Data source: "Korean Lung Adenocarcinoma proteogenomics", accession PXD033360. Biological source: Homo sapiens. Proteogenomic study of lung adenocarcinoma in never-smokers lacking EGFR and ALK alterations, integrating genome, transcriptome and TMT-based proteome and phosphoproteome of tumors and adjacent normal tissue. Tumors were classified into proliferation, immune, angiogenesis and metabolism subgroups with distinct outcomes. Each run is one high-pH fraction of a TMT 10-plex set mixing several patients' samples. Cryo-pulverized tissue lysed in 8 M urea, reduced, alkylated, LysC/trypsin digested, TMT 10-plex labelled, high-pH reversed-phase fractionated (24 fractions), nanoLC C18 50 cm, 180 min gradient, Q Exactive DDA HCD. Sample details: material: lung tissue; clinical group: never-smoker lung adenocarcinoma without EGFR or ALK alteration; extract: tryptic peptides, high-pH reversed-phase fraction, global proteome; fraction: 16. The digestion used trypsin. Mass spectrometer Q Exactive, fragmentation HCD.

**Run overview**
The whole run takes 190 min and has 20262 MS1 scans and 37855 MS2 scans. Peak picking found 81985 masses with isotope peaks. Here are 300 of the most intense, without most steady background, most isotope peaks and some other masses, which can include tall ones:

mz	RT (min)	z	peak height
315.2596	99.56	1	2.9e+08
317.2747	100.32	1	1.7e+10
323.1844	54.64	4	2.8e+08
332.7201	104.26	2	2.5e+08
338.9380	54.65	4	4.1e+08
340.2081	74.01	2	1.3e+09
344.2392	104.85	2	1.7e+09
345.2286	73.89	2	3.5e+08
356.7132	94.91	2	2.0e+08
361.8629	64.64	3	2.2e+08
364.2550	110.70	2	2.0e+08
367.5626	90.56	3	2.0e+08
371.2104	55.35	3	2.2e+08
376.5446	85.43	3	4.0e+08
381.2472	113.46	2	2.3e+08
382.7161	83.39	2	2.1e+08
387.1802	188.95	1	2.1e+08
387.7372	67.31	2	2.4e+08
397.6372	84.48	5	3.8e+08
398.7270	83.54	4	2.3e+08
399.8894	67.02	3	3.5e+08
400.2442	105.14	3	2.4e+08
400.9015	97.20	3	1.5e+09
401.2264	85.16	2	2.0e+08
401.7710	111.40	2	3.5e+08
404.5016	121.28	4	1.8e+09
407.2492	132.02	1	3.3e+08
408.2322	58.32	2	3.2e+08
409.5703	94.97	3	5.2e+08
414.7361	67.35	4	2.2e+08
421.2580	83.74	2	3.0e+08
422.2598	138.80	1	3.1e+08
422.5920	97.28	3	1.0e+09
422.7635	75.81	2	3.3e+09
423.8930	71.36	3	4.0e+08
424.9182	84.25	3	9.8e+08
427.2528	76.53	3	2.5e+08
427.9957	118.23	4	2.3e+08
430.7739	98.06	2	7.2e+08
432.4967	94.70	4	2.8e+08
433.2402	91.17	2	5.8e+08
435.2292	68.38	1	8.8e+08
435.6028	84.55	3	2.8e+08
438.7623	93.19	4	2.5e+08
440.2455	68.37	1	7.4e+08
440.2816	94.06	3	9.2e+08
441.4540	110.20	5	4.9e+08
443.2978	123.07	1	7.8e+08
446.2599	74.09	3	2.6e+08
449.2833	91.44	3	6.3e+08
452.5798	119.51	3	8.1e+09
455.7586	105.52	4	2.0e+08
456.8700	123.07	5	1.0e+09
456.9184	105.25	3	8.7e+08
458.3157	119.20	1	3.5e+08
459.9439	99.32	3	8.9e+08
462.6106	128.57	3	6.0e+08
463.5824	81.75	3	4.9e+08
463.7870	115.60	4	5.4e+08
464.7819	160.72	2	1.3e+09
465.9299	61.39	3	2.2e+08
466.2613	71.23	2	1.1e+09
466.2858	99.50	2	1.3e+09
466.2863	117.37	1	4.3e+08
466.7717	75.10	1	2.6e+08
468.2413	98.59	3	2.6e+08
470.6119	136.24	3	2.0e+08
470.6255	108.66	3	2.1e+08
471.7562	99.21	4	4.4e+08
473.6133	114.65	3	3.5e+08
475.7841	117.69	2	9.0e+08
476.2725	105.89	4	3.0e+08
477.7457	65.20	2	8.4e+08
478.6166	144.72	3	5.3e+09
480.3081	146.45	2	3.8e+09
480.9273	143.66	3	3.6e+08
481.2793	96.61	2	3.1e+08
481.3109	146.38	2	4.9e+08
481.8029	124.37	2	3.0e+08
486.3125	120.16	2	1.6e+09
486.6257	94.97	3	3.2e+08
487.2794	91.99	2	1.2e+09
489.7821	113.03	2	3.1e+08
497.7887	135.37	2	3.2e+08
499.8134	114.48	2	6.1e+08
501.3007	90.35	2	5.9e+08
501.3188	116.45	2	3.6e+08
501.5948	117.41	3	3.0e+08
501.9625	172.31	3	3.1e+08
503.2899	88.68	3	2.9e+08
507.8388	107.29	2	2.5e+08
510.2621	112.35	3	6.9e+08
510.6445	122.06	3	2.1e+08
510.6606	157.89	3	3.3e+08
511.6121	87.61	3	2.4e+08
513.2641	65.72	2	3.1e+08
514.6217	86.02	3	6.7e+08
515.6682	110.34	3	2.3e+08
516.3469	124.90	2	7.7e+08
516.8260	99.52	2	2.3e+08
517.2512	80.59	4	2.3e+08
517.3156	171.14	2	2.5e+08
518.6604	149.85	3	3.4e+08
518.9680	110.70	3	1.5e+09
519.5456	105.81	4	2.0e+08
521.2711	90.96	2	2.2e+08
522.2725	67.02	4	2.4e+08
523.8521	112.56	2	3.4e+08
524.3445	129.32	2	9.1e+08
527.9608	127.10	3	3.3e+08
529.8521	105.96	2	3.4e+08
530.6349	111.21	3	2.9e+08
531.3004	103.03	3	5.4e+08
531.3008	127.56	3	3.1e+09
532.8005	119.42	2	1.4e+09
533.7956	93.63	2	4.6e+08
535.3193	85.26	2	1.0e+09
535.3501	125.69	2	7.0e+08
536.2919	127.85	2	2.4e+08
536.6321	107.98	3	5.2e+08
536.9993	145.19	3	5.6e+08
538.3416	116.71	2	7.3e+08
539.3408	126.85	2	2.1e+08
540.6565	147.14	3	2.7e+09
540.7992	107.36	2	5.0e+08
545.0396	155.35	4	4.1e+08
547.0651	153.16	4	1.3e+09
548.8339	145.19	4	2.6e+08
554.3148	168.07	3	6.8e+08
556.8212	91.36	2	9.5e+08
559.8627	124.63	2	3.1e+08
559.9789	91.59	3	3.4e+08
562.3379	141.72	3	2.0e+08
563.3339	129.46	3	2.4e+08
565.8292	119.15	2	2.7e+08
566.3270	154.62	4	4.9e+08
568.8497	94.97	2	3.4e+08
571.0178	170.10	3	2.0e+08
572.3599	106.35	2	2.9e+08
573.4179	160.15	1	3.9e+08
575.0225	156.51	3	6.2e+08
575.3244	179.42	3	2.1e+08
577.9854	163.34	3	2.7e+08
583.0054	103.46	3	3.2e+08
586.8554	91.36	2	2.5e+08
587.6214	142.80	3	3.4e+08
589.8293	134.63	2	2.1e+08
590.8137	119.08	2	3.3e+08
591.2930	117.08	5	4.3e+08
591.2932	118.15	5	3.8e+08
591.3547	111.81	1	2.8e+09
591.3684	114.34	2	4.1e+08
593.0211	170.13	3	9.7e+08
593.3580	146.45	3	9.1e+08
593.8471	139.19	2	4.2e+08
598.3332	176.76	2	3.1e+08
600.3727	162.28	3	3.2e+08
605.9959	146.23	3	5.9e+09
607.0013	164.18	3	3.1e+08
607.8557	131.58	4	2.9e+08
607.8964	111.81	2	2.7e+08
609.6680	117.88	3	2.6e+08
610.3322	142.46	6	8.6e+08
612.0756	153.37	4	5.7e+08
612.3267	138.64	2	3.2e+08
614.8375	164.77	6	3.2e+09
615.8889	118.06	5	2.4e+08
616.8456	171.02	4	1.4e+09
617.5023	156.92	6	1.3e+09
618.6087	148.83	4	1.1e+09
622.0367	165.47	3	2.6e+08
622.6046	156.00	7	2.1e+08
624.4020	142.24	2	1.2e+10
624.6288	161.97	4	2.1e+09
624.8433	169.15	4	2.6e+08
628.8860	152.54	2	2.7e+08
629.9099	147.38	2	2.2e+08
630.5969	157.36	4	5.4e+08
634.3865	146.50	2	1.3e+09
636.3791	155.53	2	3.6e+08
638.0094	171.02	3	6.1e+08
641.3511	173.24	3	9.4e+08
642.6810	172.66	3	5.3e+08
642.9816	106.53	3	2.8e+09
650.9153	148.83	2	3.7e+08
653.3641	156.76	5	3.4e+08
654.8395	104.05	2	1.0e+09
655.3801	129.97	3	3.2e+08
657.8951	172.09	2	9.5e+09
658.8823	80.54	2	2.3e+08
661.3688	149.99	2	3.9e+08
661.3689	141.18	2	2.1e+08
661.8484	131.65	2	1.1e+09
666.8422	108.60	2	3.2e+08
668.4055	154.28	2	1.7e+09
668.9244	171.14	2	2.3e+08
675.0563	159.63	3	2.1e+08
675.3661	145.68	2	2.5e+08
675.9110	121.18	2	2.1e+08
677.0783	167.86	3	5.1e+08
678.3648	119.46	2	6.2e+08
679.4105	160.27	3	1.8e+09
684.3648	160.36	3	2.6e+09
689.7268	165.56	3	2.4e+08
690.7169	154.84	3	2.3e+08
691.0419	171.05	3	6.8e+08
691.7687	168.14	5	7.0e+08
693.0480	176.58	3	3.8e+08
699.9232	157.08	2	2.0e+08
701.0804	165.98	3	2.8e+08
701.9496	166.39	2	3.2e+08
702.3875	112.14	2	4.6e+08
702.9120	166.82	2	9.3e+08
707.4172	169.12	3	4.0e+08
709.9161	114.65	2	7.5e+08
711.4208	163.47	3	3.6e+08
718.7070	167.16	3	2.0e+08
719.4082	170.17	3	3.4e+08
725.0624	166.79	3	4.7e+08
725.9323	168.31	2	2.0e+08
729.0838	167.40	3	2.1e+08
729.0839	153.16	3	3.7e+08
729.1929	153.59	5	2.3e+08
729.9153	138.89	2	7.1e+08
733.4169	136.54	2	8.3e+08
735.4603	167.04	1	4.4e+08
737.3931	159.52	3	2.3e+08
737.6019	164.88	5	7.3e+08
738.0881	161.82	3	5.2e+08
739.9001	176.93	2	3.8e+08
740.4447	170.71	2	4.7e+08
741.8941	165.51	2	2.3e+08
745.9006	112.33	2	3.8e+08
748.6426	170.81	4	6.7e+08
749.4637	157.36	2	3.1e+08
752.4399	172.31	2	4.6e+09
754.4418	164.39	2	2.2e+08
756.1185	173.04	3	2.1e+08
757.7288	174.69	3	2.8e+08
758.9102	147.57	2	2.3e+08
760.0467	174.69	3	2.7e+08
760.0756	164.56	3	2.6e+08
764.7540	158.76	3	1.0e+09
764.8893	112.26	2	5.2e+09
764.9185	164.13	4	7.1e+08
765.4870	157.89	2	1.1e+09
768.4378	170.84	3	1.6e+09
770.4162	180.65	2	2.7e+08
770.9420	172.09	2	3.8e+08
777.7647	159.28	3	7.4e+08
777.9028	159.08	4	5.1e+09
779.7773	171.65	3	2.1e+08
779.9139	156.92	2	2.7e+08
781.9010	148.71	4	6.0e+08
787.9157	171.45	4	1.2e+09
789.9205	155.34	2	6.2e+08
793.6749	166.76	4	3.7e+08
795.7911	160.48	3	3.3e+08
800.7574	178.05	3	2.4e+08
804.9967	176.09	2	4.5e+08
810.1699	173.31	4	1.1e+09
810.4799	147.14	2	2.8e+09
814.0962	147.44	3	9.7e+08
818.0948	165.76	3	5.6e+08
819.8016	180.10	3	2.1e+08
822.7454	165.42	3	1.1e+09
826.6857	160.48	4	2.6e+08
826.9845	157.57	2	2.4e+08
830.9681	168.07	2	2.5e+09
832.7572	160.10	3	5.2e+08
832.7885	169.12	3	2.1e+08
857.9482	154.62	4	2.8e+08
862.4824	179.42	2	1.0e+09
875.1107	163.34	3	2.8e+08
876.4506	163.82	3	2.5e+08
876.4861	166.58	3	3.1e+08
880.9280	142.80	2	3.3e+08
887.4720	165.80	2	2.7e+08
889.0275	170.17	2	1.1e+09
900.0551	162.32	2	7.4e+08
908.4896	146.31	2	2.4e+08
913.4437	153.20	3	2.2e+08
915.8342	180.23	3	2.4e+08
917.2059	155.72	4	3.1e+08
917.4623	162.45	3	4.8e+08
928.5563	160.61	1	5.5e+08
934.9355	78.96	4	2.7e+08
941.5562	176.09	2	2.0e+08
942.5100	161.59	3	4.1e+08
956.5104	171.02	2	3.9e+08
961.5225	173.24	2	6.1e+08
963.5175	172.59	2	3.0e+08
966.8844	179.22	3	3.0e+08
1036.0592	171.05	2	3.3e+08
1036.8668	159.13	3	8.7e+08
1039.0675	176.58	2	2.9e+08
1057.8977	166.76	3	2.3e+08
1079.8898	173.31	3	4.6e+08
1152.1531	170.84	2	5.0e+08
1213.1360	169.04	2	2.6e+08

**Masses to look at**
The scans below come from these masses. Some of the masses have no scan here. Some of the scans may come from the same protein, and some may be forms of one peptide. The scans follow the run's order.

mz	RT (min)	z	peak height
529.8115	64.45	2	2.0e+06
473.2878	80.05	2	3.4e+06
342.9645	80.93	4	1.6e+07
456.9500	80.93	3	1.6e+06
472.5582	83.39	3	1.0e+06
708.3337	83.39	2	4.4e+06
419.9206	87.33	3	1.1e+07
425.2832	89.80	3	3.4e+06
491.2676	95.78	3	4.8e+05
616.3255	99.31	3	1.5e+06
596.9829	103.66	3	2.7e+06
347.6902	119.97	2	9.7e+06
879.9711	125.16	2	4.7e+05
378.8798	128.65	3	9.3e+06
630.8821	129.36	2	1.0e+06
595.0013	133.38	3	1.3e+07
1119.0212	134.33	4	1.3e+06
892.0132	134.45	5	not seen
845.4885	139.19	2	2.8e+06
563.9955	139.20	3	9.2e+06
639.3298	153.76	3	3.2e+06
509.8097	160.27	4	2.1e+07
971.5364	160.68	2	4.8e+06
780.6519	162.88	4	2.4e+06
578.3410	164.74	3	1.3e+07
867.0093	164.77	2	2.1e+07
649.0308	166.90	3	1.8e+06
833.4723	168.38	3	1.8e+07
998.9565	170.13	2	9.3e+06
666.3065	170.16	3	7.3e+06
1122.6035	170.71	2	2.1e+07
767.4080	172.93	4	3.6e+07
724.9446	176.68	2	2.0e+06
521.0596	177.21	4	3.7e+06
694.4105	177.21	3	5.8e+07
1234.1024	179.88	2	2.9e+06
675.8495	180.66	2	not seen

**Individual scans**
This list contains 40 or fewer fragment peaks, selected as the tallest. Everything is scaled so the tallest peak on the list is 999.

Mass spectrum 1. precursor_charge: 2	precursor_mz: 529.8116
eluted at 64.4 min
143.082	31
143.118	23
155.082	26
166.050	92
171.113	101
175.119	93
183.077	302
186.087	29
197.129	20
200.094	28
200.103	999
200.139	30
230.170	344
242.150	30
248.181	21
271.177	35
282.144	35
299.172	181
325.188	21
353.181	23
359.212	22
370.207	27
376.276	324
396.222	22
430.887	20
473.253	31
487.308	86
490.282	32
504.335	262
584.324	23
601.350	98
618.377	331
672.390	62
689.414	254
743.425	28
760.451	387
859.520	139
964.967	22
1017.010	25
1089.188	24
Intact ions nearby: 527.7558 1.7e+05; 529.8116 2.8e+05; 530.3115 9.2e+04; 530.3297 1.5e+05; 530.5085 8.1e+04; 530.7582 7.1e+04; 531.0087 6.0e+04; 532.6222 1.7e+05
Call: AQVAANQK(tmt)
Reliability: 99%
Source protein: 5-oxoprolinase (OPLAH, O14841)
Fragment assignments: b2 200.103, y5 760.451, whole tag 230.170, y3 618.377, y1 376.276, b2-NH3 183.077, y2 504.335, y4 689.414, b3 299.172, y6 859.520, internal-VA 171.113, y3-NH3 601.350, y2-NH3 487.308, y4-NH3 672.390, a3 271.177, b3-NH3 282.144, internal-AA 143.082, internal-VAA 242.150, internal-AN 186.087, y5-NH3 743.425, b4 370.207, b4-NH3 353.181, internal-VA-CO 143.118

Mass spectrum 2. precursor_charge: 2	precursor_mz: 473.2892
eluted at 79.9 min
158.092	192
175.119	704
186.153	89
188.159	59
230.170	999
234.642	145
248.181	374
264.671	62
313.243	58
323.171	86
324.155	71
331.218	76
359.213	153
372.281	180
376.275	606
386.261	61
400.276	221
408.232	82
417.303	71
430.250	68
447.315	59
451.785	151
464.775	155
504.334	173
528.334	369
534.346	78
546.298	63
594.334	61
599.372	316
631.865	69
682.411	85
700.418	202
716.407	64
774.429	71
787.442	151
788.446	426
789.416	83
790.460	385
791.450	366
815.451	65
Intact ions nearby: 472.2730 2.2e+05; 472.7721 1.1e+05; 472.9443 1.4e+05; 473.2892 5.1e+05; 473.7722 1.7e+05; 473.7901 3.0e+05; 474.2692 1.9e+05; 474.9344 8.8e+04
Call: (tmt)-GLQATAR
Reliability: 98%
Source protein: Laminin subunit alpha-5 (LAMA5, O15230)
Fragment assignments: whole tag 230.170, y1 175.119, b3 528.334, b4 599.372, b2 400.276, b5 700.418, y1-NH3 158.092, a2 372.281, p-NH3 2+ 464.775, b5-H2O 682.411, y5 546.298

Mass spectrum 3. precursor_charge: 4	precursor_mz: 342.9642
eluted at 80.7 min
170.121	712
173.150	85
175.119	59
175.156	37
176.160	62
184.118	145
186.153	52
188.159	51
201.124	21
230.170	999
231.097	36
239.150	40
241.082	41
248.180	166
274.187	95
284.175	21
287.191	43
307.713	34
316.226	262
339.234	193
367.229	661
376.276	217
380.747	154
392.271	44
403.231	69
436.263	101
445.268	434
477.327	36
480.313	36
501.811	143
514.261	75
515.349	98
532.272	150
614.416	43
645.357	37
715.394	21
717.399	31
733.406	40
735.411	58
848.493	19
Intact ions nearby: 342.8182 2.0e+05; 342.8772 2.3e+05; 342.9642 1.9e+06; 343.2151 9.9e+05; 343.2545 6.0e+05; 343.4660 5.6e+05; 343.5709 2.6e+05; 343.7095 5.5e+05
Call: (tmt)-HIEEVRK(tmt)
Reliability: 99%
Source protein: Stathmin (STMN1, P16949)
Fragment assignments: whole tag 230.170, b1 367.229, y5 2+ 445.268, y3 2+ 316.226, y1 376.276, a1 339.234, y4 2+ 380.747, b1 2+ 184.118, y6 2+ 501.811, y5-H2O 2+ 436.263, y2-NH3 515.349, internal-EEVR 514.261, y3-NH3 614.416, b2 480.313, y3-NH3 2+ 307.713

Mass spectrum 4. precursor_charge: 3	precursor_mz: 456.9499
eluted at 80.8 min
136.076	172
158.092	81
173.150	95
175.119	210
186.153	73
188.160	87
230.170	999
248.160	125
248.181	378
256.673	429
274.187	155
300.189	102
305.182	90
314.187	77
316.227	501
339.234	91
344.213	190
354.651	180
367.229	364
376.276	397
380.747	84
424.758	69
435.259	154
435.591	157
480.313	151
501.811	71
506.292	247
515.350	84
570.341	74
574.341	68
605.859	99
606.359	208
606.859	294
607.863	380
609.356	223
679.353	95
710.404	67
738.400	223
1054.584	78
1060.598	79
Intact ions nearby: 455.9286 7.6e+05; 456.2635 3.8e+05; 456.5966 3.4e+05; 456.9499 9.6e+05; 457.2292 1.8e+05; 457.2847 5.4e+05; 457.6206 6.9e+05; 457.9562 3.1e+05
The same neutral mass as scan 3, at another charge and at about the same time. Recurring here: that scan's b1, b2, y1, y3 2+, y4 2+ and y6 2+.
Call: (tmt)-HIEEVRK(tmt)
Reliability: 99%
Source protein: Stathmin (STMN1, P16949)
Fragment assignments: whole tag 230.170, y3 2+ 316.227, y1 376.276, b1 367.229, b3 609.356, b4 738.400, b2 480.313, a1 339.234, b3 2+ 305.182, y2-NH3 515.350, y4 2+ 380.747, y6 2+ 501.811, a4 710.404

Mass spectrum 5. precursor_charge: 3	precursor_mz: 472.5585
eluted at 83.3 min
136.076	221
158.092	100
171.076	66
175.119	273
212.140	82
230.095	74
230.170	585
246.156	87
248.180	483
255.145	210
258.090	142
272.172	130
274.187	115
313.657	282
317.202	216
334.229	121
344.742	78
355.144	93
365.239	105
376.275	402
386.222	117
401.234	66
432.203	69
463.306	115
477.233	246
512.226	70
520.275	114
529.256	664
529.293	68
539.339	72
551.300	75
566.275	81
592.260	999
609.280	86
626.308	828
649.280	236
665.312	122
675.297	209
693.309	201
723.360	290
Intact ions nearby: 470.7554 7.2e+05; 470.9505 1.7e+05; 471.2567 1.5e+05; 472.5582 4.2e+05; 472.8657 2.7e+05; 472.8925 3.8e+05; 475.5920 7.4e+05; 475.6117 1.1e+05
Call: (tmt)-SC(cam)DTPPPC(cam)PR
Reliability: 99%
Source protein: Immunoglobulin heavy constant gamma 3 (IGHG3, P01860)
Fragment assignments: b3 592.260, y5 626.308, y4 529.256, whole tag 230.170, y6 723.360, y5 2+ 313.657, y1 175.119, b2 477.233, b1 317.202, y2-NH3 255.145, b4-H2O 675.297, b4 693.309, internal-PC(cam) 258.090, y2 272.172, a4 665.312, y1-NH3 158.092, internal-PPC(cam) 355.144, y5-NH3 609.280, internal-PC(cam)-CO 230.095, y4-NH3 512.226, y3 432.203

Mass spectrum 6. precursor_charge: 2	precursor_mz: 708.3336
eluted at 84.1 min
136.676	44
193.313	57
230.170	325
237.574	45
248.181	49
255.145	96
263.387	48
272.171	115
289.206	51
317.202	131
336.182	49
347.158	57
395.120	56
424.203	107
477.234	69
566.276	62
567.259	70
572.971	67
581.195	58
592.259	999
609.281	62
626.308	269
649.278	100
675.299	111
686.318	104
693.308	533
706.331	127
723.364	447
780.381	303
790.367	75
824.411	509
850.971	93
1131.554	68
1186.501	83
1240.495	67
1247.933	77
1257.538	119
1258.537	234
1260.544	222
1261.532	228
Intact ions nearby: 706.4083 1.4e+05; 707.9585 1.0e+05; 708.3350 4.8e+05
The same neutral mass as scan 5, in a different charge state. Recurring here: scan 5's b1, b2, b3, b4, y2, y5 and y6.
Call: (tmt)-SC(cam)DTPPPC(cam)PR
Reliability: 99%
Source protein: Immunoglobulin heavy constant gamma 3 (IGHG3, P01860)
Fragment assignments: b3 592.259, b4 693.308, y7 824.411, y6 723.364, whole tag 230.170, y5 626.308, b1 317.202, y6-NH3 706.331, y2 272.171, b4-H2O 675.299, y2-NH3 255.145, b5 790.367, b2 477.234, y5-NH3 609.281, a1 289.206

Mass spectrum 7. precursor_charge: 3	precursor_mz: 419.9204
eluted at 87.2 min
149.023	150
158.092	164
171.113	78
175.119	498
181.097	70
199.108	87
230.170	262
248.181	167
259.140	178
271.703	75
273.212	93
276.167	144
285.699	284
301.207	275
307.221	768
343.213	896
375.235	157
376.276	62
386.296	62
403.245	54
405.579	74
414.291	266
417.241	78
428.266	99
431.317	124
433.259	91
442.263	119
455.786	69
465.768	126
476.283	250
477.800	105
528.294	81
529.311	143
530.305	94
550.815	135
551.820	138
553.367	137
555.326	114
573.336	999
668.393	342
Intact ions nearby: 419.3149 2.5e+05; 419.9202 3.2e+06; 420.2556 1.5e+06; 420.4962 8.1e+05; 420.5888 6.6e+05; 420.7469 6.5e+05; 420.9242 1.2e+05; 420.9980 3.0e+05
Call: (tmt)-ALRDPTVTR
Reliability: 99%
Source protein: Laminin subunit alpha-5 (LAMA5, O15230)
Fragment assignments: y5 573.336, b4 2+ 343.213, y1 175.119, b4-NH3 668.393, b3 2+ 285.699, b1 301.207, b2 414.291, whole tag 230.170, y4 476.283, y2-NH3 259.140, y1-NH3 158.092, y3 375.235, y2 276.167, b3-NH3 553.367, b6 2+ 442.263, y5-H2O 555.326, a1 273.212, b6-H2O 2+ 433.259, internal-PT 199.108, internal-PT-CO 171.113, internal-PT-H2O 181.097, a2 386.296

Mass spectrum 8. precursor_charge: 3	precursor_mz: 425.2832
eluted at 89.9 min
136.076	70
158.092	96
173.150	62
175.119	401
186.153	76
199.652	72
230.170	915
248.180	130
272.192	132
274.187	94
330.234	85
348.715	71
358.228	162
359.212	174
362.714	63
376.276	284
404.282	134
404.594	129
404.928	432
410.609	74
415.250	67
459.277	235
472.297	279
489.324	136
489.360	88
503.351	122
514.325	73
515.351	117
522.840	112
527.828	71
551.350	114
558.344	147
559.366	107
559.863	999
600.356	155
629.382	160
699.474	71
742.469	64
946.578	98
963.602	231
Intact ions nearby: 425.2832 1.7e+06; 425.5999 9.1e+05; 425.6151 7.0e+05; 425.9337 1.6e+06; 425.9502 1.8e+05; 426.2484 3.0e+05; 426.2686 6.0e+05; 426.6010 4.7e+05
Call: (tmt)-QTVALK(tmt)R
Reliability: 99%
Source protein: Sec1 family domain-containing protein 1 (SCFD1, Q8WVM8)
Fragment assignments: whole tag 230.170, y1 175.119, b2 459.277, b1 358.228, b4 629.382, b3 558.344, y2-NH3 515.351, y1-NH3 158.092, a1 330.234, y4-NH3 699.474, b5 742.469

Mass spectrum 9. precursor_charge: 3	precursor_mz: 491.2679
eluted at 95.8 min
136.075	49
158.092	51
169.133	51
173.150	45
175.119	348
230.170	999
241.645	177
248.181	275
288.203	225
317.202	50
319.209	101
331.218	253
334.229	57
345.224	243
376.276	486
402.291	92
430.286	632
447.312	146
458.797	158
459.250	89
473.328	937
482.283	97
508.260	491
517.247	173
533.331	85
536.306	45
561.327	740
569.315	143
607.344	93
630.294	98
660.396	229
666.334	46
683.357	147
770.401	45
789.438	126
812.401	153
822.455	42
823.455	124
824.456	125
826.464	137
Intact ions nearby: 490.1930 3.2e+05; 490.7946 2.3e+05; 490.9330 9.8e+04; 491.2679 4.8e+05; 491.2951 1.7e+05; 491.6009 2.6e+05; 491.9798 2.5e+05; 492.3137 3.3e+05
Call: (tmt)-TVMVENSHGLR
Reliability: 99%
Source protein: Complement C4-A (C4A, P0C0L4) (or a close relative)
Fragment assignments: whole tag 230.170, b3 561.327, b2 430.286, y1 175.119, b1 331.218, y3 345.224, b4 660.396, y2 288.203, y4 2+ 241.645, y7 812.401, y6 683.357, y5 569.315, b5 789.438, y4 482.283, a2 402.291, a3 533.331, y1-NH3 158.092, y6-NH3 666.334

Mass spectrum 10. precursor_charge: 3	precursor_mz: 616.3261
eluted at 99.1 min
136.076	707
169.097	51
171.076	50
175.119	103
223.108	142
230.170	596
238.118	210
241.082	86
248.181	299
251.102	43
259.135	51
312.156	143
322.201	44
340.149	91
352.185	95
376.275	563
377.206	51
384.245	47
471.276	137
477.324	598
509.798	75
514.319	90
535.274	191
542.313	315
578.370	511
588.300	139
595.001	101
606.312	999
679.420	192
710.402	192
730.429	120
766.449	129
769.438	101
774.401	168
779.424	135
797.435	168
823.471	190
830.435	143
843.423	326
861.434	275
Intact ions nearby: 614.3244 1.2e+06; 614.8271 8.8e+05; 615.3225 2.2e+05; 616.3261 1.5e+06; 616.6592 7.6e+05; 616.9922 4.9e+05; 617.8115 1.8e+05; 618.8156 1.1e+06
Call: (tmt)-M(ox)ASAPASYGSTTTK(tmt)
Reliability: 99%
Source protein: Sec1 family domain-containing protein 1 (SCFD1, Q8WVM8)
Fragment assignments: b4 606.312, imm(Y) 136.076, y2 477.324, whole tag 230.170, y1 376.275, y3 578.370, b7-H2O 843.423, b4-CH4SO 542.313, b7 861.434, b6-CH4SO 710.402, y4 679.420, b3 535.274, y6 823.471, b6 774.401, b7-CH4SO 797.435, internal-SY-CO 223.108, b4-H2O 588.300, b3-CH4SO 471.276, y5 766.449, internal-AP 169.097, b1 377.206, b2-CH4SO 384.245, internal-SY 251.102

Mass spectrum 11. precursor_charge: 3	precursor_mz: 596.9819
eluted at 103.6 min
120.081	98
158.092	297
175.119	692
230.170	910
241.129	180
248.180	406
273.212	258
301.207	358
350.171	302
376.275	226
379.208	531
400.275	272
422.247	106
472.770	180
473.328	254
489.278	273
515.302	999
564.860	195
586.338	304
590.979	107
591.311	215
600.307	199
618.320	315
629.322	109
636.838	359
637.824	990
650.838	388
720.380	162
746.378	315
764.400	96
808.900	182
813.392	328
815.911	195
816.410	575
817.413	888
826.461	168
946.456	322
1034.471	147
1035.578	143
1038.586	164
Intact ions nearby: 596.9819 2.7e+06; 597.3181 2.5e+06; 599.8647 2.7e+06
Call: (tmt)-AVDATREAQELNSR
Reliability: 99%
Source protein: Laminin subunit alpha-5 (LAMA5, O15230)
Fragment assignments: b3 515.302, y11 2+ 637.824, whole tag 230.170, y7 817.413, y1 175.119, b10 2+ 650.838, b1 301.207, y8 946.456, y5 618.320, y6 746.378, b4 586.338, y1-NH3 158.092, y4 489.278, b2 400.275, a1 273.212, p-NH3 3+ 591.311, y5-H2O 600.307, b6-NH3 826.461, p-H2O 3+ 590.979, b6 2+ 422.247, b12 2+ 764.400

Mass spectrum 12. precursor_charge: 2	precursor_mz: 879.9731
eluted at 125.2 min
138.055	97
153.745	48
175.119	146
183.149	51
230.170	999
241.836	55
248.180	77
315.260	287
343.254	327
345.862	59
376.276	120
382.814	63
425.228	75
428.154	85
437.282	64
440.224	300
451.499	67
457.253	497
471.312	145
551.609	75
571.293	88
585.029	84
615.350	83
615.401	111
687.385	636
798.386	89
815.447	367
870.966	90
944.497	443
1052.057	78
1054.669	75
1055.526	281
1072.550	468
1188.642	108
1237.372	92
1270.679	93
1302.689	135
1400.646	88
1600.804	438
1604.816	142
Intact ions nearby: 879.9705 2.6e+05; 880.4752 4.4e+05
Call: (tmt)-LQTDQPIYNPGQR
Reliability: 99%
Source protein: Complement C4-A (C4A, P0C0L4) (or a close relative)
Fragment assignments: whole tag 230.170, b4 687.385, y4 457.253, y9 1072.550, y8 944.497, b5 815.447, b1 343.254, y4-NH3 440.224, a1 315.260, y9-NH3 1055.526, y1 175.119, b2 471.312, b9 1302.689, b8 1188.642, p-H2O 2+ 870.966, y5 571.293

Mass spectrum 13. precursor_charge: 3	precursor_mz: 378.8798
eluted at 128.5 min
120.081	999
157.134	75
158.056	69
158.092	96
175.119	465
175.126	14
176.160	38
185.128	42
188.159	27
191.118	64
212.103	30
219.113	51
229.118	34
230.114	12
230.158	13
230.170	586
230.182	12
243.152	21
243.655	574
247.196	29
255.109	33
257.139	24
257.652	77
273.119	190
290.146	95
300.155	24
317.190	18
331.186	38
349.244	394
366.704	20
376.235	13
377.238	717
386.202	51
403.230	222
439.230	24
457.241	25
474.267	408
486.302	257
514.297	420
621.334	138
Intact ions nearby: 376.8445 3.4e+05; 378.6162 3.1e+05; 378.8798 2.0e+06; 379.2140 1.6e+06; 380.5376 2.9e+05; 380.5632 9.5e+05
Call: (tmt)-FHFAIDR
Reliability: 99%
Source protein: 5-oxoprolinase (OPLAH, O14841)
Fragment assignments: imm(F) 120.081, b1 377.238, whole tag 230.170, y1 175.119, b2 514.297, y4 474.267, a1 349.244, a2 486.302, y3 403.230, y2-NH3 273.119, y5 621.334, y1-NH3 158.092, y2 290.146, b2 2+ 257.652, internal-AI-CO 157.134, internal-FA-CO 191.118, y3-NH3 386.202, internal-FA 219.113, internal-AI 185.128, b3 2+ 331.186, internal-ID 229.118, y4-NH3 457.241, internal-AID 300.155, b4 2+ 366.704

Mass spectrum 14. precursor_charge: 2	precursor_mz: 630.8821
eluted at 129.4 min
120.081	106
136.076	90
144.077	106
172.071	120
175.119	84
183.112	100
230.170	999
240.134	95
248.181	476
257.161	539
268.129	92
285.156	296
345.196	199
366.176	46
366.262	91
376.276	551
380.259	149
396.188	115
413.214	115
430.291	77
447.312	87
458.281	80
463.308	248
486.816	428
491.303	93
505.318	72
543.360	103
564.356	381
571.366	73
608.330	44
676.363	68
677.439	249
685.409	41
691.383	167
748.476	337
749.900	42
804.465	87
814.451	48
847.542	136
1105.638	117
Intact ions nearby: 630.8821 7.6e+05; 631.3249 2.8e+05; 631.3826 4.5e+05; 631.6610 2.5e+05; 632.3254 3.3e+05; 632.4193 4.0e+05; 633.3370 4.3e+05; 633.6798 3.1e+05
Call: (tmt)-DLLNEAK(tmt)
Reliability: 90%
Could also be: (tmt)-DLINEAK(tmt) (prob. 10%)
I/L variants: identical fragment masses.
Source protein: V-type proton ATPase subunit E 1 (ATP6V1E1, P36543) (or a close relative)
Fragment assignments (first sequence): whole tag 230.170, y1 376.276, b1 345.196, y2 447.312, b2 458.281, a2 430.291, b3 571.366, b5 814.451, b4 685.409

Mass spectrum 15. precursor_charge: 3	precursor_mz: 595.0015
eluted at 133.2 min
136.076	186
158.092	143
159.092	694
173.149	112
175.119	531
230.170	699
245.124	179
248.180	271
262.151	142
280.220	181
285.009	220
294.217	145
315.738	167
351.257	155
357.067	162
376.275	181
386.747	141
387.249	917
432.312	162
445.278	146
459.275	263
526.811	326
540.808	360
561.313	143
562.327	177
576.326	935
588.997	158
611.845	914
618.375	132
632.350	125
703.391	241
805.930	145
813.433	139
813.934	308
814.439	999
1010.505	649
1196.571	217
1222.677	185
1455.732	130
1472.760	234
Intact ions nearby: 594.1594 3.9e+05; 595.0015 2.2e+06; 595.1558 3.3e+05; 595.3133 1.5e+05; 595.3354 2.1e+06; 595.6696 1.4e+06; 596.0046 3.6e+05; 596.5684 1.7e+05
Call: (tmt)-K(tmt)ADGSYAAWLSR
Reliability: 99%
Source protein: Complement C4-A (C4A, P0C0L4) (or a close relative)
Fragment assignments: b7 2+ 576.326, b3 2+ 387.249, b8 2+ 611.845, whole tag 230.170, imm(W) 159.092, y9 1010.505, y1 175.119, b6 2+ 540.808, b5 2+ 459.275, y6 703.391, y11 1196.571, imm(Y) 136.076, b8 1222.677, y2-NH3 245.124, p-H2O 3+ 588.997, b1 2+ 294.217, y1-NH3 158.092, y4 561.313, y2 262.151, y5 632.350

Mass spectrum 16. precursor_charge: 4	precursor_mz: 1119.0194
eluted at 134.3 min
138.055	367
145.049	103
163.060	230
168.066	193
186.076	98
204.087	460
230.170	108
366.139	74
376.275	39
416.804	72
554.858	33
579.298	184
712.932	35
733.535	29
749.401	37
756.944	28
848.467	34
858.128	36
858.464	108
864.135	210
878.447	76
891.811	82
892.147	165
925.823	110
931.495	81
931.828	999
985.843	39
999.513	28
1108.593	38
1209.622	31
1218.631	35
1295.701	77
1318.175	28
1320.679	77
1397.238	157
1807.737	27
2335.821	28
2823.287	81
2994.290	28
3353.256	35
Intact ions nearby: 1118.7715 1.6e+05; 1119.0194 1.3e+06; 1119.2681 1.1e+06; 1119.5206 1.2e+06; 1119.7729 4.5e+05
Call: (tmt)-FSDGLESNSSTQFEVK(tmt)K(tmt) carrying about 1882 Da of N-glycan of unsettled composition, taking the precursor as the M+1 isotope peak
Reliability: 90%
Source protein: Complement C4-A (C4A, P0C0L4) (or a close relative)
Fragment assignments: Y1 3+ 931.828, HexNAc 204.087, HexNAc fragment 138.055, Y0 3+ 864.135, HexNAc-2H2O 168.066, b3 579.298, Y1 2+ 1397.238, whole tag 230.170, HexNAc-H2O 186.076, Y0 2+ 1295.701, b6 878.447, HexHexNAc 366.139, y3 2+ 416.804, y1 376.275, b5 749.401, y8 2+ 712.932, y11-NH3 2+ 848.467, y5 2+ 554.858, y2 733.535, Y2 3+ 999.513

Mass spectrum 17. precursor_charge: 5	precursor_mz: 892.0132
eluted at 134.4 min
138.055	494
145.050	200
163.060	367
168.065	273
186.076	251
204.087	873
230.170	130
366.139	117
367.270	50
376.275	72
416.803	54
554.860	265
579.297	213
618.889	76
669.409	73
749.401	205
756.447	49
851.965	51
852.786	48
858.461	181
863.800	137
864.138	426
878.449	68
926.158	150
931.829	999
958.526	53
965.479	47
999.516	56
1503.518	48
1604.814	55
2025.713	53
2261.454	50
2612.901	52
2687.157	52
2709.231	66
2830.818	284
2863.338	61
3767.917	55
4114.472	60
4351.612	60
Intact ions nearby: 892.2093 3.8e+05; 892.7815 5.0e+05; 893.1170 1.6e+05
Call: (tmt)-FSDGLESN(HexNAc2Hex9)SSTQFEVK(tmt)K(tmt) at M+1
Reliability: 90%
Source protein: Complement C4-A (C4A, P0C0L4) (or a close relative)
Fragment assignments: Y1 3+ 931.829, HexNAc 204.087, HexNAc fragment 138.055, Y0 3+ 864.138, HexNAc-2H2O 168.065, y5 2+ 554.860, HexNAc-H2O 186.076, b3 579.297, b5 749.401, whole tag 230.170, HexHexNAc 366.139, y6 2+ 618.889, y7 2+ 669.409, y1 376.275, b6 878.449, Y2 3+ 999.516, y3 2+ 416.803, y2 2+ 367.270, y9 2+ 756.447, b7 965.479

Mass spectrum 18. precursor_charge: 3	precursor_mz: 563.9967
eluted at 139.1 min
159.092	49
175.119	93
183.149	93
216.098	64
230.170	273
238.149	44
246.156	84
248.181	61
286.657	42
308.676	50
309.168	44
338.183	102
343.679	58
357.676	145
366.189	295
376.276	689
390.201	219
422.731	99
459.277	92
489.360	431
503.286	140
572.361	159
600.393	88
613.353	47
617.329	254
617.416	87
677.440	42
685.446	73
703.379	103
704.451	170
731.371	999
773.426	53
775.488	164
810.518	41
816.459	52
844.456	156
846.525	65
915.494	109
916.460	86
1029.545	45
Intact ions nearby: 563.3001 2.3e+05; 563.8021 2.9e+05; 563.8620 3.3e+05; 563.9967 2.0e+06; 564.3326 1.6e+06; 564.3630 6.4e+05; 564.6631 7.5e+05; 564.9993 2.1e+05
Call: (tmt)-C(cam)LNNLAASQLK(tmt)
Reliability: 99%
Source protein: Isoform 2 of Peptidyl-prolyl cis-trans isomerase FKBP8 (FKBP8, Q14318-2) (or a close relative)
Fragment assignments: b4 731.371, y1 376.276, y2 489.360, whole tag 230.170, b3 617.329, b1 390.201, y4 704.451, y5 775.488, b5 844.456, b2 503.286, b6 915.494, a4 703.379, y3-NH3 600.393, y3 617.416, y6 846.525, internal-SQ 216.098, a5 816.459

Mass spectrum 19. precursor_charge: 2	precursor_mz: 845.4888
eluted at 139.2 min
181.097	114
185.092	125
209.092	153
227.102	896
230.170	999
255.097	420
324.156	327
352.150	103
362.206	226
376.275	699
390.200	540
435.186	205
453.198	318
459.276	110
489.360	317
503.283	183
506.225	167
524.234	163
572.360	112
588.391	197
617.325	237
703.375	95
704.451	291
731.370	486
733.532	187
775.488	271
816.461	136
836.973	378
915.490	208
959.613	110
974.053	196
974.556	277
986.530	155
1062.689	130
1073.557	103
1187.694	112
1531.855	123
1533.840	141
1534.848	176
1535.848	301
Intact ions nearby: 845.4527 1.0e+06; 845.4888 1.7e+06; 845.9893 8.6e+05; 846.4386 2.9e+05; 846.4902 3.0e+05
The same neutral mass as scan 18, at another charge and at about the same time. Recurring here: scan 18's b2, b3, b4, b6, y1, y2, y4 and y5.
Call: (tmt)-C(cam)LNNLAASQLK(tmt)
Reliability: 99%
Source protein: Isoform 2 of Peptidyl-prolyl cis-trans isomerase FKBP8 (FKBP8, Q14318-2) (or a close relative)
Fragment assignments: whole tag 230.170, y1 376.275, b1 390.200, b4 731.370, p-NH3 2+ 836.973, y2 489.360, y4 704.451, y5 775.488, b3 617.325, a1 362.206, b6 915.490, b2 503.283, b7 986.530, y9 1187.694, y7 959.613, b8 1073.557, a4 703.375

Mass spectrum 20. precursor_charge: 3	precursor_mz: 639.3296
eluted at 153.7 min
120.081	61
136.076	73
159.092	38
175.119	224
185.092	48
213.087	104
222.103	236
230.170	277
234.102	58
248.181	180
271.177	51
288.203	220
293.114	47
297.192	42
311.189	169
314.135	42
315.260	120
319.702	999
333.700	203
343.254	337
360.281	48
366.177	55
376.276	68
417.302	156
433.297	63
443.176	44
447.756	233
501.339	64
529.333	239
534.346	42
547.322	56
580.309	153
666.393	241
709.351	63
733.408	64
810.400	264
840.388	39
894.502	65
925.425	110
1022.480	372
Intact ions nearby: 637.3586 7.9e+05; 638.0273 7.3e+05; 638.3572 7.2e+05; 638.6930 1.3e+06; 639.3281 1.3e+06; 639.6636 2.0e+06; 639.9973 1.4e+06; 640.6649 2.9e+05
Call: (tmt)-LWHLDPDTEYEIR
Reliability: 99%
Source protein: Receptor-type tyrosine-protein phosphatase kappa (PTPRK, Q15262)
Fragment assignments: y8 1022.480, b1 343.254, whole tag 230.170, y6 810.400, b3 666.393, b2 529.333, b5 2+ 447.756, y1 175.119, y2 288.203, b3 2+ 333.700, y4 580.309, a1 315.260, y7 925.425, internal-DP 213.087, imm(Y) 136.076, b5 894.502, a2 501.339, y5 709.351, internal-HLD 366.177, y2-NH3 271.177, internal-DP-CO 185.092, internal-EY 293.114, internal-PDTE 443.176, internal-PDT 314.135, imm(W) 159.092

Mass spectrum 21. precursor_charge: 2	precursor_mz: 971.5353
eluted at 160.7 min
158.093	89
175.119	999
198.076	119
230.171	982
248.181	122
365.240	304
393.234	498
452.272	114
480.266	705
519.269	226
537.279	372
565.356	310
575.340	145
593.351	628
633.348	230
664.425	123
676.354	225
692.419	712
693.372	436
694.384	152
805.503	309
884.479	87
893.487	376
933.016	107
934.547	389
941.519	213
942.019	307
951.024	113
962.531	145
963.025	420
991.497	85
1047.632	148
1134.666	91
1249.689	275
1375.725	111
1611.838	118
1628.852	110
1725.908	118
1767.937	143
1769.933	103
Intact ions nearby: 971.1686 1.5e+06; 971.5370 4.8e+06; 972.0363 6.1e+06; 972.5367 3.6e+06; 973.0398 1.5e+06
Call: (tmt)-YSLVLELSDSGAFRR
Reliability: 99%
Source protein: Adipocyte plasma membrane-associated protein (APMAP, Q9HDC9)
Fragment assignments: y1 175.119, whole tag 230.171, b4 692.419, b2 480.266, b3 593.351, b1 393.234, p-NH3 2+ 963.025, b6 934.547, a3 565.356, b5 805.503, a1 365.240, b9 1249.689, y6-NH3 676.354, b7 1047.632, b3-H2O 575.340, p-H2O 2+ 962.531, b14 1767.937, a4 664.425, b13 1611.838, a2 452.272, b11-H2O 1375.725, b8 1134.666, y1-NH3 158.093, b14 2+ 884.479, y9-NH3 991.497

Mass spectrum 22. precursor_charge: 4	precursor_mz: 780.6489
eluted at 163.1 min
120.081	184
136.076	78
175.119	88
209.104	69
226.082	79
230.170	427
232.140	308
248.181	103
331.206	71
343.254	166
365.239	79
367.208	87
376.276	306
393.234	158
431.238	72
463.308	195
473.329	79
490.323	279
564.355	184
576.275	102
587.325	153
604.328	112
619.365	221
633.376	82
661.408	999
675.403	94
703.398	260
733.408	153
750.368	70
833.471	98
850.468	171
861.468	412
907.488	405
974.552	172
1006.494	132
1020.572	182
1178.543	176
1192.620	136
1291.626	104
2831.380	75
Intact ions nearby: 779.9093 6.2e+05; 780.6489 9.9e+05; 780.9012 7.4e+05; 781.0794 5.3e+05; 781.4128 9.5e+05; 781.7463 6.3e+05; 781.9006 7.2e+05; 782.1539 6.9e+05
Call: (tmt)-LFENQLVGPESIAHIGDVM(ox)FTGTADGR
Reliability: 90%
Source protein: Adipocyte plasma membrane-associated protein (APMAP, Q9HDC9)
Fragment assignments: whole tag 230.170, b5 861.468, y2 232.140, b2 490.323, b3 619.365, imm(F) 120.081, y12-CH4SO 1178.543, b6 974.552, b1 343.254, b4 733.408, y10-CH4SO 1006.494, y13-CH4SO 1291.626, y6 576.275, a5 833.471, y1 175.119
Another precursor seems to contribute: (tmt)-YPNVFGIGDC(cam)TNLPTSK(tmt) [z=3] - y1 376.276, y2 463.308, y3 564.355, b3 604.328, y4 661.408, b4 703.398, b5 850.468, b6 907.488, b7 1020.572, b9 1192.620

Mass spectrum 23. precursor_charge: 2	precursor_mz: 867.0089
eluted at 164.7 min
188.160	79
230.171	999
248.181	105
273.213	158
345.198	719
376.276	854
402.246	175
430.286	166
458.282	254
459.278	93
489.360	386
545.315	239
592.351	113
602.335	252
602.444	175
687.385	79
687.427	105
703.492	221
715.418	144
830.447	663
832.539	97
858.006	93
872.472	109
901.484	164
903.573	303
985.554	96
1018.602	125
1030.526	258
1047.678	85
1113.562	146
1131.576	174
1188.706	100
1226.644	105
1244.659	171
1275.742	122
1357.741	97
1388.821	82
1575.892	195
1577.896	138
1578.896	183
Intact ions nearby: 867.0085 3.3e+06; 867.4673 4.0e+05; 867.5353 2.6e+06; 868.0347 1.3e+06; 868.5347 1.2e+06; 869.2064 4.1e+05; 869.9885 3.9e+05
Call: (tmt)-DLSGLDAETLLK(tmt)
Reliability: 99%
Source protein: Tyrosine-protein phosphatase non-receptor type 6 (PTPN6, P29350)
Fragment assignments: whole tag 230.171, y1 376.276, b1 345.198, b6 830.447, y2 489.360, y6 903.573, b8 1030.526, b2 458.282, b4 602.335, b3 545.315, y4 703.492, y3 602.444, b9 1131.576, b10 1244.659, a2 430.286, b7 901.484, b9-H2O 1113.562, b5 715.418, y7 1018.602, y10 1275.742, a5 687.427, b10-H2O 1226.644, y9 1188.706, y5 832.539, b11 1357.741, p-H2O 2+ 858.006, y11 1388.821
Another precursor seems to contribute: (tmt)-TQIDGQLFLIK(tmt) [z=2] - b2 459.278, b4 687.385, b6 872.472, b7 985.554, y7 1047.678

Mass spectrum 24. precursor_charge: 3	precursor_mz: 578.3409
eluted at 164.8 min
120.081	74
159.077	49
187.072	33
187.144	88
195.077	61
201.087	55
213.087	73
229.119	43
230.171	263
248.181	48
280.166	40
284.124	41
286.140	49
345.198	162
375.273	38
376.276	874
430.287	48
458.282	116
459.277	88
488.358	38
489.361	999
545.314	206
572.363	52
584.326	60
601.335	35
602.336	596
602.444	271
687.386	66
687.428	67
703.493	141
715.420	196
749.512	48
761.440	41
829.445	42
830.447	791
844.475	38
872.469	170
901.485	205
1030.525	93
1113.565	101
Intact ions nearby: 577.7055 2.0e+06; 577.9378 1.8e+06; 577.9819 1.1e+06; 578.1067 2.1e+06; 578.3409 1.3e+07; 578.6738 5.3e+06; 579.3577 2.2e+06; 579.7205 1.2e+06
The same neutral mass as scan 23, at another charge and at about the same time. The peaks in common include that scan's b5, b6, b7, b8, y1, y2, y3 and y4.
Call: (tmt)-DLSGLDAETLLK(tmt)
Reliability: 99%
Source protein: Tyrosine-protein phosphatase non-receptor type 6 (PTPN6, P29350)
Fragment assignments: y2 489.361, y1 376.276, b6 830.447, b4 602.336, y3 602.444, whole tag 230.171, b3 545.314, b7 901.485, b5 715.420, b1 345.198, y4 703.493, b2 458.282, b9-H2O 1113.565, b8 1030.525, a5 687.428, b4-H2O 584.326, internal-AE 201.087, internal-DA-CO 159.077, internal-GLD 286.140, a2 430.287, internal-LD 229.119, internal-DA 187.072
Another precursor seems to contribute: (tmt)-TQIDGQLFLIK(tmt) [z=3] - b2 459.277, b3 572.363, b4 687.386, y4 749.512, b6 872.469

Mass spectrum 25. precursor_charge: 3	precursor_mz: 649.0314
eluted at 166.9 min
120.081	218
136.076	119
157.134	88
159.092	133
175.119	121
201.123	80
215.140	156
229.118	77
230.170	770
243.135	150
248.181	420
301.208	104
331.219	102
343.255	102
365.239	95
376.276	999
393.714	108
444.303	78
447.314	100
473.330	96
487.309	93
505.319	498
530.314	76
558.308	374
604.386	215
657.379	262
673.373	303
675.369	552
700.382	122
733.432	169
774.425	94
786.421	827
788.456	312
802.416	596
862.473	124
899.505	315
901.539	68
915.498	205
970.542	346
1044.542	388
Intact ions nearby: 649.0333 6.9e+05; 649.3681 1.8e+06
Call: (tmt)-AQEVELALEEVEK(tmt)
Reliability: 99%
Source protein: Centrosomal protein of 290 kDa (CEP290, O15078)
Fragment assignments: y1 376.276, b5 786.421, whole tag 230.170, y2 505.319, b3 558.308, b7 970.542, b6 899.505, b4 657.379, y3 604.386, y4 733.432, internal-EL-CO 215.140, internal-EL 243.135, y5 862.473, b1 301.208, y2-H2O 487.309, internal-EV-CO 201.123, internal-EV 229.118, a3 530.314

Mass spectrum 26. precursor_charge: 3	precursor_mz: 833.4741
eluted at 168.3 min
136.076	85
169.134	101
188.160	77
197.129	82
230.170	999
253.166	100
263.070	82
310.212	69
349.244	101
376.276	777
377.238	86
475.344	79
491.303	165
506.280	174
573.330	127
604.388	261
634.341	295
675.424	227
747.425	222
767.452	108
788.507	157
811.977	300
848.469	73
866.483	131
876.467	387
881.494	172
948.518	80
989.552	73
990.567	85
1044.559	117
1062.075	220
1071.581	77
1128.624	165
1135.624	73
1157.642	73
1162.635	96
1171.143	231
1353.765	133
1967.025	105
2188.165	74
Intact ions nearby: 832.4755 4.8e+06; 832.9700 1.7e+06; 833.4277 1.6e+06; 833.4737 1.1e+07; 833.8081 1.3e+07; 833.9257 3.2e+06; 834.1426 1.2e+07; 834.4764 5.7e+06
Call: (tmt)-FEQLELRPVLYNYLDK(tmt)
Reliability: 99%
Source protein: Complement C4-A (C4A, P0C0L4) (or a close relative)
Fragment assignments: whole tag 230.170, y1 376.276, b5 876.467, y11 2+ 811.977, b3 634.341, y3 604.388, b4 747.425, b15 2+ 1062.075, b2 506.280, y5 881.494, y2 491.303, b7-NH3 1128.624, y9 1353.765, b12 2+ 866.483, b7 2+ 573.330, y6 1044.559, y4 767.452, internal-PV-CO 169.134, a1 349.244, b1 377.238, imm(Y) 136.076, internal-PV 197.129, y7 1157.642, b6 989.552, a5 848.469, internal-PVL 310.212

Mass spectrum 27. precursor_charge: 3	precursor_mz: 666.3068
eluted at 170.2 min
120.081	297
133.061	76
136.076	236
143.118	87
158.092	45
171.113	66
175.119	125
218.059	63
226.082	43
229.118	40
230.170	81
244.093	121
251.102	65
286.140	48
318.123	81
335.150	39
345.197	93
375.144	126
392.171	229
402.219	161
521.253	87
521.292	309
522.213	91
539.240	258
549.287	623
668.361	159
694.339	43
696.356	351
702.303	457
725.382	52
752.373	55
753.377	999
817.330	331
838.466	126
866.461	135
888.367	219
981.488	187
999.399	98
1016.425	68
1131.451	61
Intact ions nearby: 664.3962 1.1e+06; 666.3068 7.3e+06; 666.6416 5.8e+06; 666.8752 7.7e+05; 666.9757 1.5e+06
Call: (tmt)-DGFFGLDQADYFGC(cam)R
Reliability: 99%
Source protein: Laminin subunit alpha-5 (LAMA5, O15230)
Fragment assignments: b5 753.377, b3 549.287, y5 702.303, b4 696.356, y6 817.330, a3 521.292, imm(F) 120.081, y4 539.240, imm(Y) 136.076, y3 392.171, y7 888.367, b7 981.488, b2 402.219, a4 668.361, b6 866.461, a6 838.466, y3-NH3 375.144, y1 175.119, internal-DQ 244.093, y8-NH3 999.399, b1 345.197, y4-NH3 522.213, internal-GL-CO 143.118, y2-NH3 318.123, whole tag 230.170, y8 1016.425, internal-GL 171.113, internal-GC(cam) 218.059, y9 1131.451, a5 725.382, internal-GLD 286.140, y1-NH3 158.092, internal-LD 229.118, y2 335.150

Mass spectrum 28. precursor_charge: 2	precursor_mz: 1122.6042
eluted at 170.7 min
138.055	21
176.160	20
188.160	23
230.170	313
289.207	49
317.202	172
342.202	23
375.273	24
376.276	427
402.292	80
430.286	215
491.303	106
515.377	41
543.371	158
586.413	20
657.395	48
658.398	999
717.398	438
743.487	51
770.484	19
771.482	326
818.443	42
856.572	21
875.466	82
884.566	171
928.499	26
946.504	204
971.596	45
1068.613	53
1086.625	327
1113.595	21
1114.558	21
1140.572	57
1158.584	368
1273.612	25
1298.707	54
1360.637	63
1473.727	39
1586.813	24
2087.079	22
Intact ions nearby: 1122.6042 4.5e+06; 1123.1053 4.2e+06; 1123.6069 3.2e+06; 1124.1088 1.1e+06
Call: (tmt)-SLLDIISDPDAGTPEDK(tmt)
Reliability: 99%
Source protein: Sec1 family domain-containing protein 1 (SCFD1, Q8WVM8)
Fragment assignments: b4 658.398, y4 717.398, y1 376.276, y9 1158.584, b8 1086.625, b5 771.482, whole tag 230.170, b2 430.286, y7 946.504, b1 317.202, b6 884.566, b3 543.371, y2 491.303, y6 875.466, a2 402.292, y11 1360.637, y9-H2O 1140.572, b10 1298.707, b8-H2O 1068.613, a5 743.487, a1 289.207, b7 971.596, y5 818.443, a3 515.377, y12 1473.727, y7-H2O 928.499, y10 1273.612, y13 1586.813, internal-LLD 342.202, a6 856.572, p-H2O 2+ 1113.595

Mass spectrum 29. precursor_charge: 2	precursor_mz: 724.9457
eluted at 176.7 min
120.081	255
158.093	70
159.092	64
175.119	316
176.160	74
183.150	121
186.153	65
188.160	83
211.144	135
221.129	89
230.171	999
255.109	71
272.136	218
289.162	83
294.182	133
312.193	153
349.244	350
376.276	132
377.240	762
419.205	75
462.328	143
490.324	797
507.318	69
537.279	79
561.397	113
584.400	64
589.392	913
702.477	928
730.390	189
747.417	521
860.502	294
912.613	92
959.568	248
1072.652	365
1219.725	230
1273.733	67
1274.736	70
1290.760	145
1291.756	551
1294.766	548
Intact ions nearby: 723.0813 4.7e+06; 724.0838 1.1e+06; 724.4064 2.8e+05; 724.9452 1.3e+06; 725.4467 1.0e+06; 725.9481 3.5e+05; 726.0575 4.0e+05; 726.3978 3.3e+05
Call: (tmt)-FLVLPLTFNR
Reliability: 99%
Source protein: Xylosyltransferase 2 (XYLT2, Q9H1B5)
Fragment assignments: whole tag 230.171, b4 702.477, b3 589.392, b2 490.324, b1 377.240, y6 747.417, y9 1072.652, a1 349.244, y1 175.119, y7 860.502, imm(F) 120.081, y8 959.568, y2-NH3 272.136, y6-NH3 730.390, internal-PLT 312.193, a2 462.328, internal-LP 211.144, internal-PLT-H2O 294.182, internal-LP-CO 183.150, a3 561.397, b6 912.613, y2 289.162, y4 537.279, y3-NH3 419.205, y1-NH3 158.093

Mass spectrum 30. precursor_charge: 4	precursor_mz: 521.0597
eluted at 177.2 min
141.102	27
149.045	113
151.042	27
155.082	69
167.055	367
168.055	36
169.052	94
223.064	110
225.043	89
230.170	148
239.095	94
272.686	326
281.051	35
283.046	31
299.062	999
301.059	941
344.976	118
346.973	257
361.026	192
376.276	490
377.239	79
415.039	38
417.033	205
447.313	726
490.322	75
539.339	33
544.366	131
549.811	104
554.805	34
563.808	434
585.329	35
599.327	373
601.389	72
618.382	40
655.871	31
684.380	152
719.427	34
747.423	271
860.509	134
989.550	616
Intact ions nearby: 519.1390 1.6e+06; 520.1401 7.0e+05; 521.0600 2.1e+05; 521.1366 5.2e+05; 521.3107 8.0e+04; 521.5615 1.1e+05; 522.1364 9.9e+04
Call: (tmt)-FIQEIEHALGLGPAK(tmt)
Reliability: 99%
Source protein: Exocyst complex component 4 (EXOC4, Q96A65)
Fragment assignments: y2 447.313, b6 989.550, y1 376.276, b7 2+ 563.808, b8 2+ 599.327, y3 2+ 272.686, b4 747.423, b10 2+ 684.380, whole tag 230.170, b5 860.509, y3 544.366, b1 377.239, b2 490.322, y4 601.389, internal-GP 155.082, b3 618.382, b7-H2O 2+ 554.805, a4 719.427, b9 2+ 655.871

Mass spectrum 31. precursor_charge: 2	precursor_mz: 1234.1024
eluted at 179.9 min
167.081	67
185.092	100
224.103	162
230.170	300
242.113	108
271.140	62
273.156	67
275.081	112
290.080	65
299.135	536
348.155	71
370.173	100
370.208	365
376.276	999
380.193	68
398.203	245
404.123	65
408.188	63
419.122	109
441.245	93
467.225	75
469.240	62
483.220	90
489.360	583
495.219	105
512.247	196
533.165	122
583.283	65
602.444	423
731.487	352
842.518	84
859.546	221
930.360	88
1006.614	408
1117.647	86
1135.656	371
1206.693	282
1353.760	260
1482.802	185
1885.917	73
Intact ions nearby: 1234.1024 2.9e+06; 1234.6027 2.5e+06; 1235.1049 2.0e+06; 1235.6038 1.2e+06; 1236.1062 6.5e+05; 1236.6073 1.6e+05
Call: (ac)-AAPSGGVNC(cam)EEFAEFQELLK(tmt)
Reliability: 99%
Source protein: Protein MIX23 (MIX23, Q4VC31)
Fragment assignments: y1 376.276, y2 489.360, internal-PSGG 299.135, y3 602.444, y6 1006.614, y7 1135.656, y4 731.487, whole tag 230.170, y8 1206.693, y9 1353.760, internal-PSGGV 398.203, y5 859.546, internal-PSGGVN 512.247, y10 1482.802, internal-PSG-H2O 224.103, internal-NC(cam)EE 533.165, internal-NC(cam) 275.081, internal-C(cam)EE 419.122, internal-PSG 242.113, b2 185.092, b6 483.220, y7-H2O 1117.647, y5-NH3 842.518, y13 1885.917, internal-EFA 348.155, b2-H2O 167.081, internal-NC(cam)E 404.123, internal-C(cam)E 290.080, b5-H2O 408.188, internal-GVN 271.140

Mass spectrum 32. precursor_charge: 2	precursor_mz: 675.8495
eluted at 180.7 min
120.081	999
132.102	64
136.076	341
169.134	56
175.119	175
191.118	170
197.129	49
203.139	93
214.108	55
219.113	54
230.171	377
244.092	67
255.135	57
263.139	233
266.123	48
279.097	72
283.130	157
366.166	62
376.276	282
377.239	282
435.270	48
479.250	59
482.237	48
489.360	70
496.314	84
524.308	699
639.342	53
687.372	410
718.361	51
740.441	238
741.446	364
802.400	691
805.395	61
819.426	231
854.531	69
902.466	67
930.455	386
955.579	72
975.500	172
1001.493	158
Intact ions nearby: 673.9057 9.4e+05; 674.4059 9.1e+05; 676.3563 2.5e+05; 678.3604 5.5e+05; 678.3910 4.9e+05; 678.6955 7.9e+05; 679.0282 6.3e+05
Call: (tmt)-FFYDQAFAI
Reliability: 99%
Source protein: Glycine--tRNA ligase (GARS1, P41250)
Fragment assignments: imm(F) 120.081, b2 524.308, b4 802.400, b3 687.372, b5 930.455, whole tag 230.171, imm(Y) 136.076, b1 377.239, internal-AF-CO 191.118, b6 1001.493, y2 203.139, a2 496.314, internal-YD 279.097, internal-DQ 244.092, a5 902.466, y1 132.102, internal-AF 219.113

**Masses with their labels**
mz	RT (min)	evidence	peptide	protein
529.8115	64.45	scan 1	AQVAANQK(tmt)	OPLAH
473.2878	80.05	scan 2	(tmt)-GLQATAR	LAMA5
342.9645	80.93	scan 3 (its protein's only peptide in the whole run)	(tmt)-HIEEVRK(tmt)	STMN1 (rests on one peptide)
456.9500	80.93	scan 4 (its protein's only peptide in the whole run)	(tmt)-HIEEVRK(tmt)	STMN1 (rests on one peptide)
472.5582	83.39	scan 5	(tmt)-SC(cam)DTPPPC(cam)PR	IGHG3
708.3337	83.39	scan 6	(tmt)-SC(cam)DTPPPC(cam)PR	IGHG3
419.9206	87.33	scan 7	(tmt)-ALRDPTVTR	LAMA5
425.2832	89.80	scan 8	(tmt)-QTVALK(tmt)R	SCFD1
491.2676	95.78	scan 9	(tmt)-TVMVENSHGLR	C4A (or a close relative)
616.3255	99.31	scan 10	(tmt)-M(ox)ASAPASYGSTTTK(tmt)	SCFD1
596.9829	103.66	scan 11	(tmt)-AVDATREAQELNSR	LAMA5
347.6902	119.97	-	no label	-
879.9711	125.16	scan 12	(tmt)-LQTDQPIYNPGQR	C4A (or a close relative)
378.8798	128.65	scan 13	(tmt)-FHFAIDR	OPLAH
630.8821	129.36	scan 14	(tmt)-DLLNEAK(tmt)	ATP6V1E1 (or a close relative)
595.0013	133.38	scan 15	(tmt)-K(tmt)ADGSYAAWLSR	C4A (or a close relative)
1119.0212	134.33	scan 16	(tmt)-FSDGLESNSSTQFEVK(tmt)K(tmt) plus an N-glycan near 1882 Da; its composition is open, taking the precursor as the M+1 isotope peak	C4A (or a close relative)
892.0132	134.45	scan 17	(tmt)-FSDGLESN(HexNAc2Hex9)SSTQFEVK(tmt)K(tmt) at M+1	C4A (or a close relative)
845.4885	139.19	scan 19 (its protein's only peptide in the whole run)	(tmt)-C(cam)LNNLAASQLK(tmt)	FKBP8 (or a close relative) (rests on one peptide)
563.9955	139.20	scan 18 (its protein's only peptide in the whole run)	(tmt)-C(cam)LNNLAASQLK(tmt)	FKBP8 (or a close relative) (rests on one peptide)
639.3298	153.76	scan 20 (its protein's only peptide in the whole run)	(tmt)-LWHLDPDTEYEIR	PTPRK (rests on one peptide)
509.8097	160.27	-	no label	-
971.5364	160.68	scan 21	(tmt)-YSLVLELSDSGAFRR	APMAP
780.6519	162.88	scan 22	(tmt)-LFENQLVGPESIAHIGDVM(ox)FTGTADGR	APMAP
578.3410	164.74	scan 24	(tmt)-DLSGLDAETLLK(tmt)	PTPN6
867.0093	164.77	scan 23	(tmt)-DLSGLDAETLLK(tmt)	PTPN6
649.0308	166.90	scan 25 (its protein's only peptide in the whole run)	(tmt)-AQEVELALEEVEK(tmt)	CEP290 (rests on one peptide)
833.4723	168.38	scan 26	(tmt)-FEQLELRPVLYNYLDK(tmt)	C4A (or a close relative)
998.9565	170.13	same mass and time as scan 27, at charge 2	(tmt)-DGFFGLDQADYFGC(cam)R	LAMA5
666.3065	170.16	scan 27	(tmt)-DGFFGLDQADYFGC(cam)R	LAMA5
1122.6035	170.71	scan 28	(tmt)-SLLDIISDPDAGTPEDK(tmt)	SCFD1
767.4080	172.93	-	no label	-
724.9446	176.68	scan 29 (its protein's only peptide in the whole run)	(tmt)-FLVLPLTFNR	XYLT2 (rests on one peptide)
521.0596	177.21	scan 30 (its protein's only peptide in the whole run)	(tmt)-FIQEIEHALGLGPAK(tmt)	EXOC4 (rests on one peptide)
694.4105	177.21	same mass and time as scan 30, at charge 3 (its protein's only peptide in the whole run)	(tmt)-FIQEIEHALGLGPAK(tmt)	EXOC4 (rests on one peptide)
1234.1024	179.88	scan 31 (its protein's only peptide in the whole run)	(ac)-AAPSGGVNC(cam)EEFAEFQELLK(tmt)	MIX23 (rests on one peptide)
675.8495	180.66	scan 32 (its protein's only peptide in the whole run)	(tmt)-FFYDQAFAI	GARS1 (rests on one peptide)

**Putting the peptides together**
- Scans 1 and 13: 2 peptides of 5-oxoprolinase (OPLAH, O14841). These scans cover residues 8-14 and 925-932 of its 1288 residues.
- Scans 2, 7, 11 and 27: 4 peptides of Laminin subunit alpha-5 (LAMA5, O15230). These scans cover residues 277-285, 813-827, 2391-2404 and 3307-3313 of its 3695 residues.
- Scans 8, 10 and 28: 3 peptides of Sec1 family domain-containing protein 1 (SCFD1, Q8WVM8). These scans cover residues 19-25, 437-453 and 502-515 of its 642 residues.
- Scans 9, 12, 15, 16, 17 and 26: 5 peptides of Complement C4-A (C4A, P0C0L4). These scans cover residues 143-155, 175-185, 219-235, 846-861 and 1061-1072 of its 1744 residues. Each could also come from a close relative.
- Scans 21 and 22: 2 peptides of Adipocyte plasma membrane-associated protein (APMAP, Q9HDC9). These scans cover residues 94-120 and 361-375 of its 416 residues.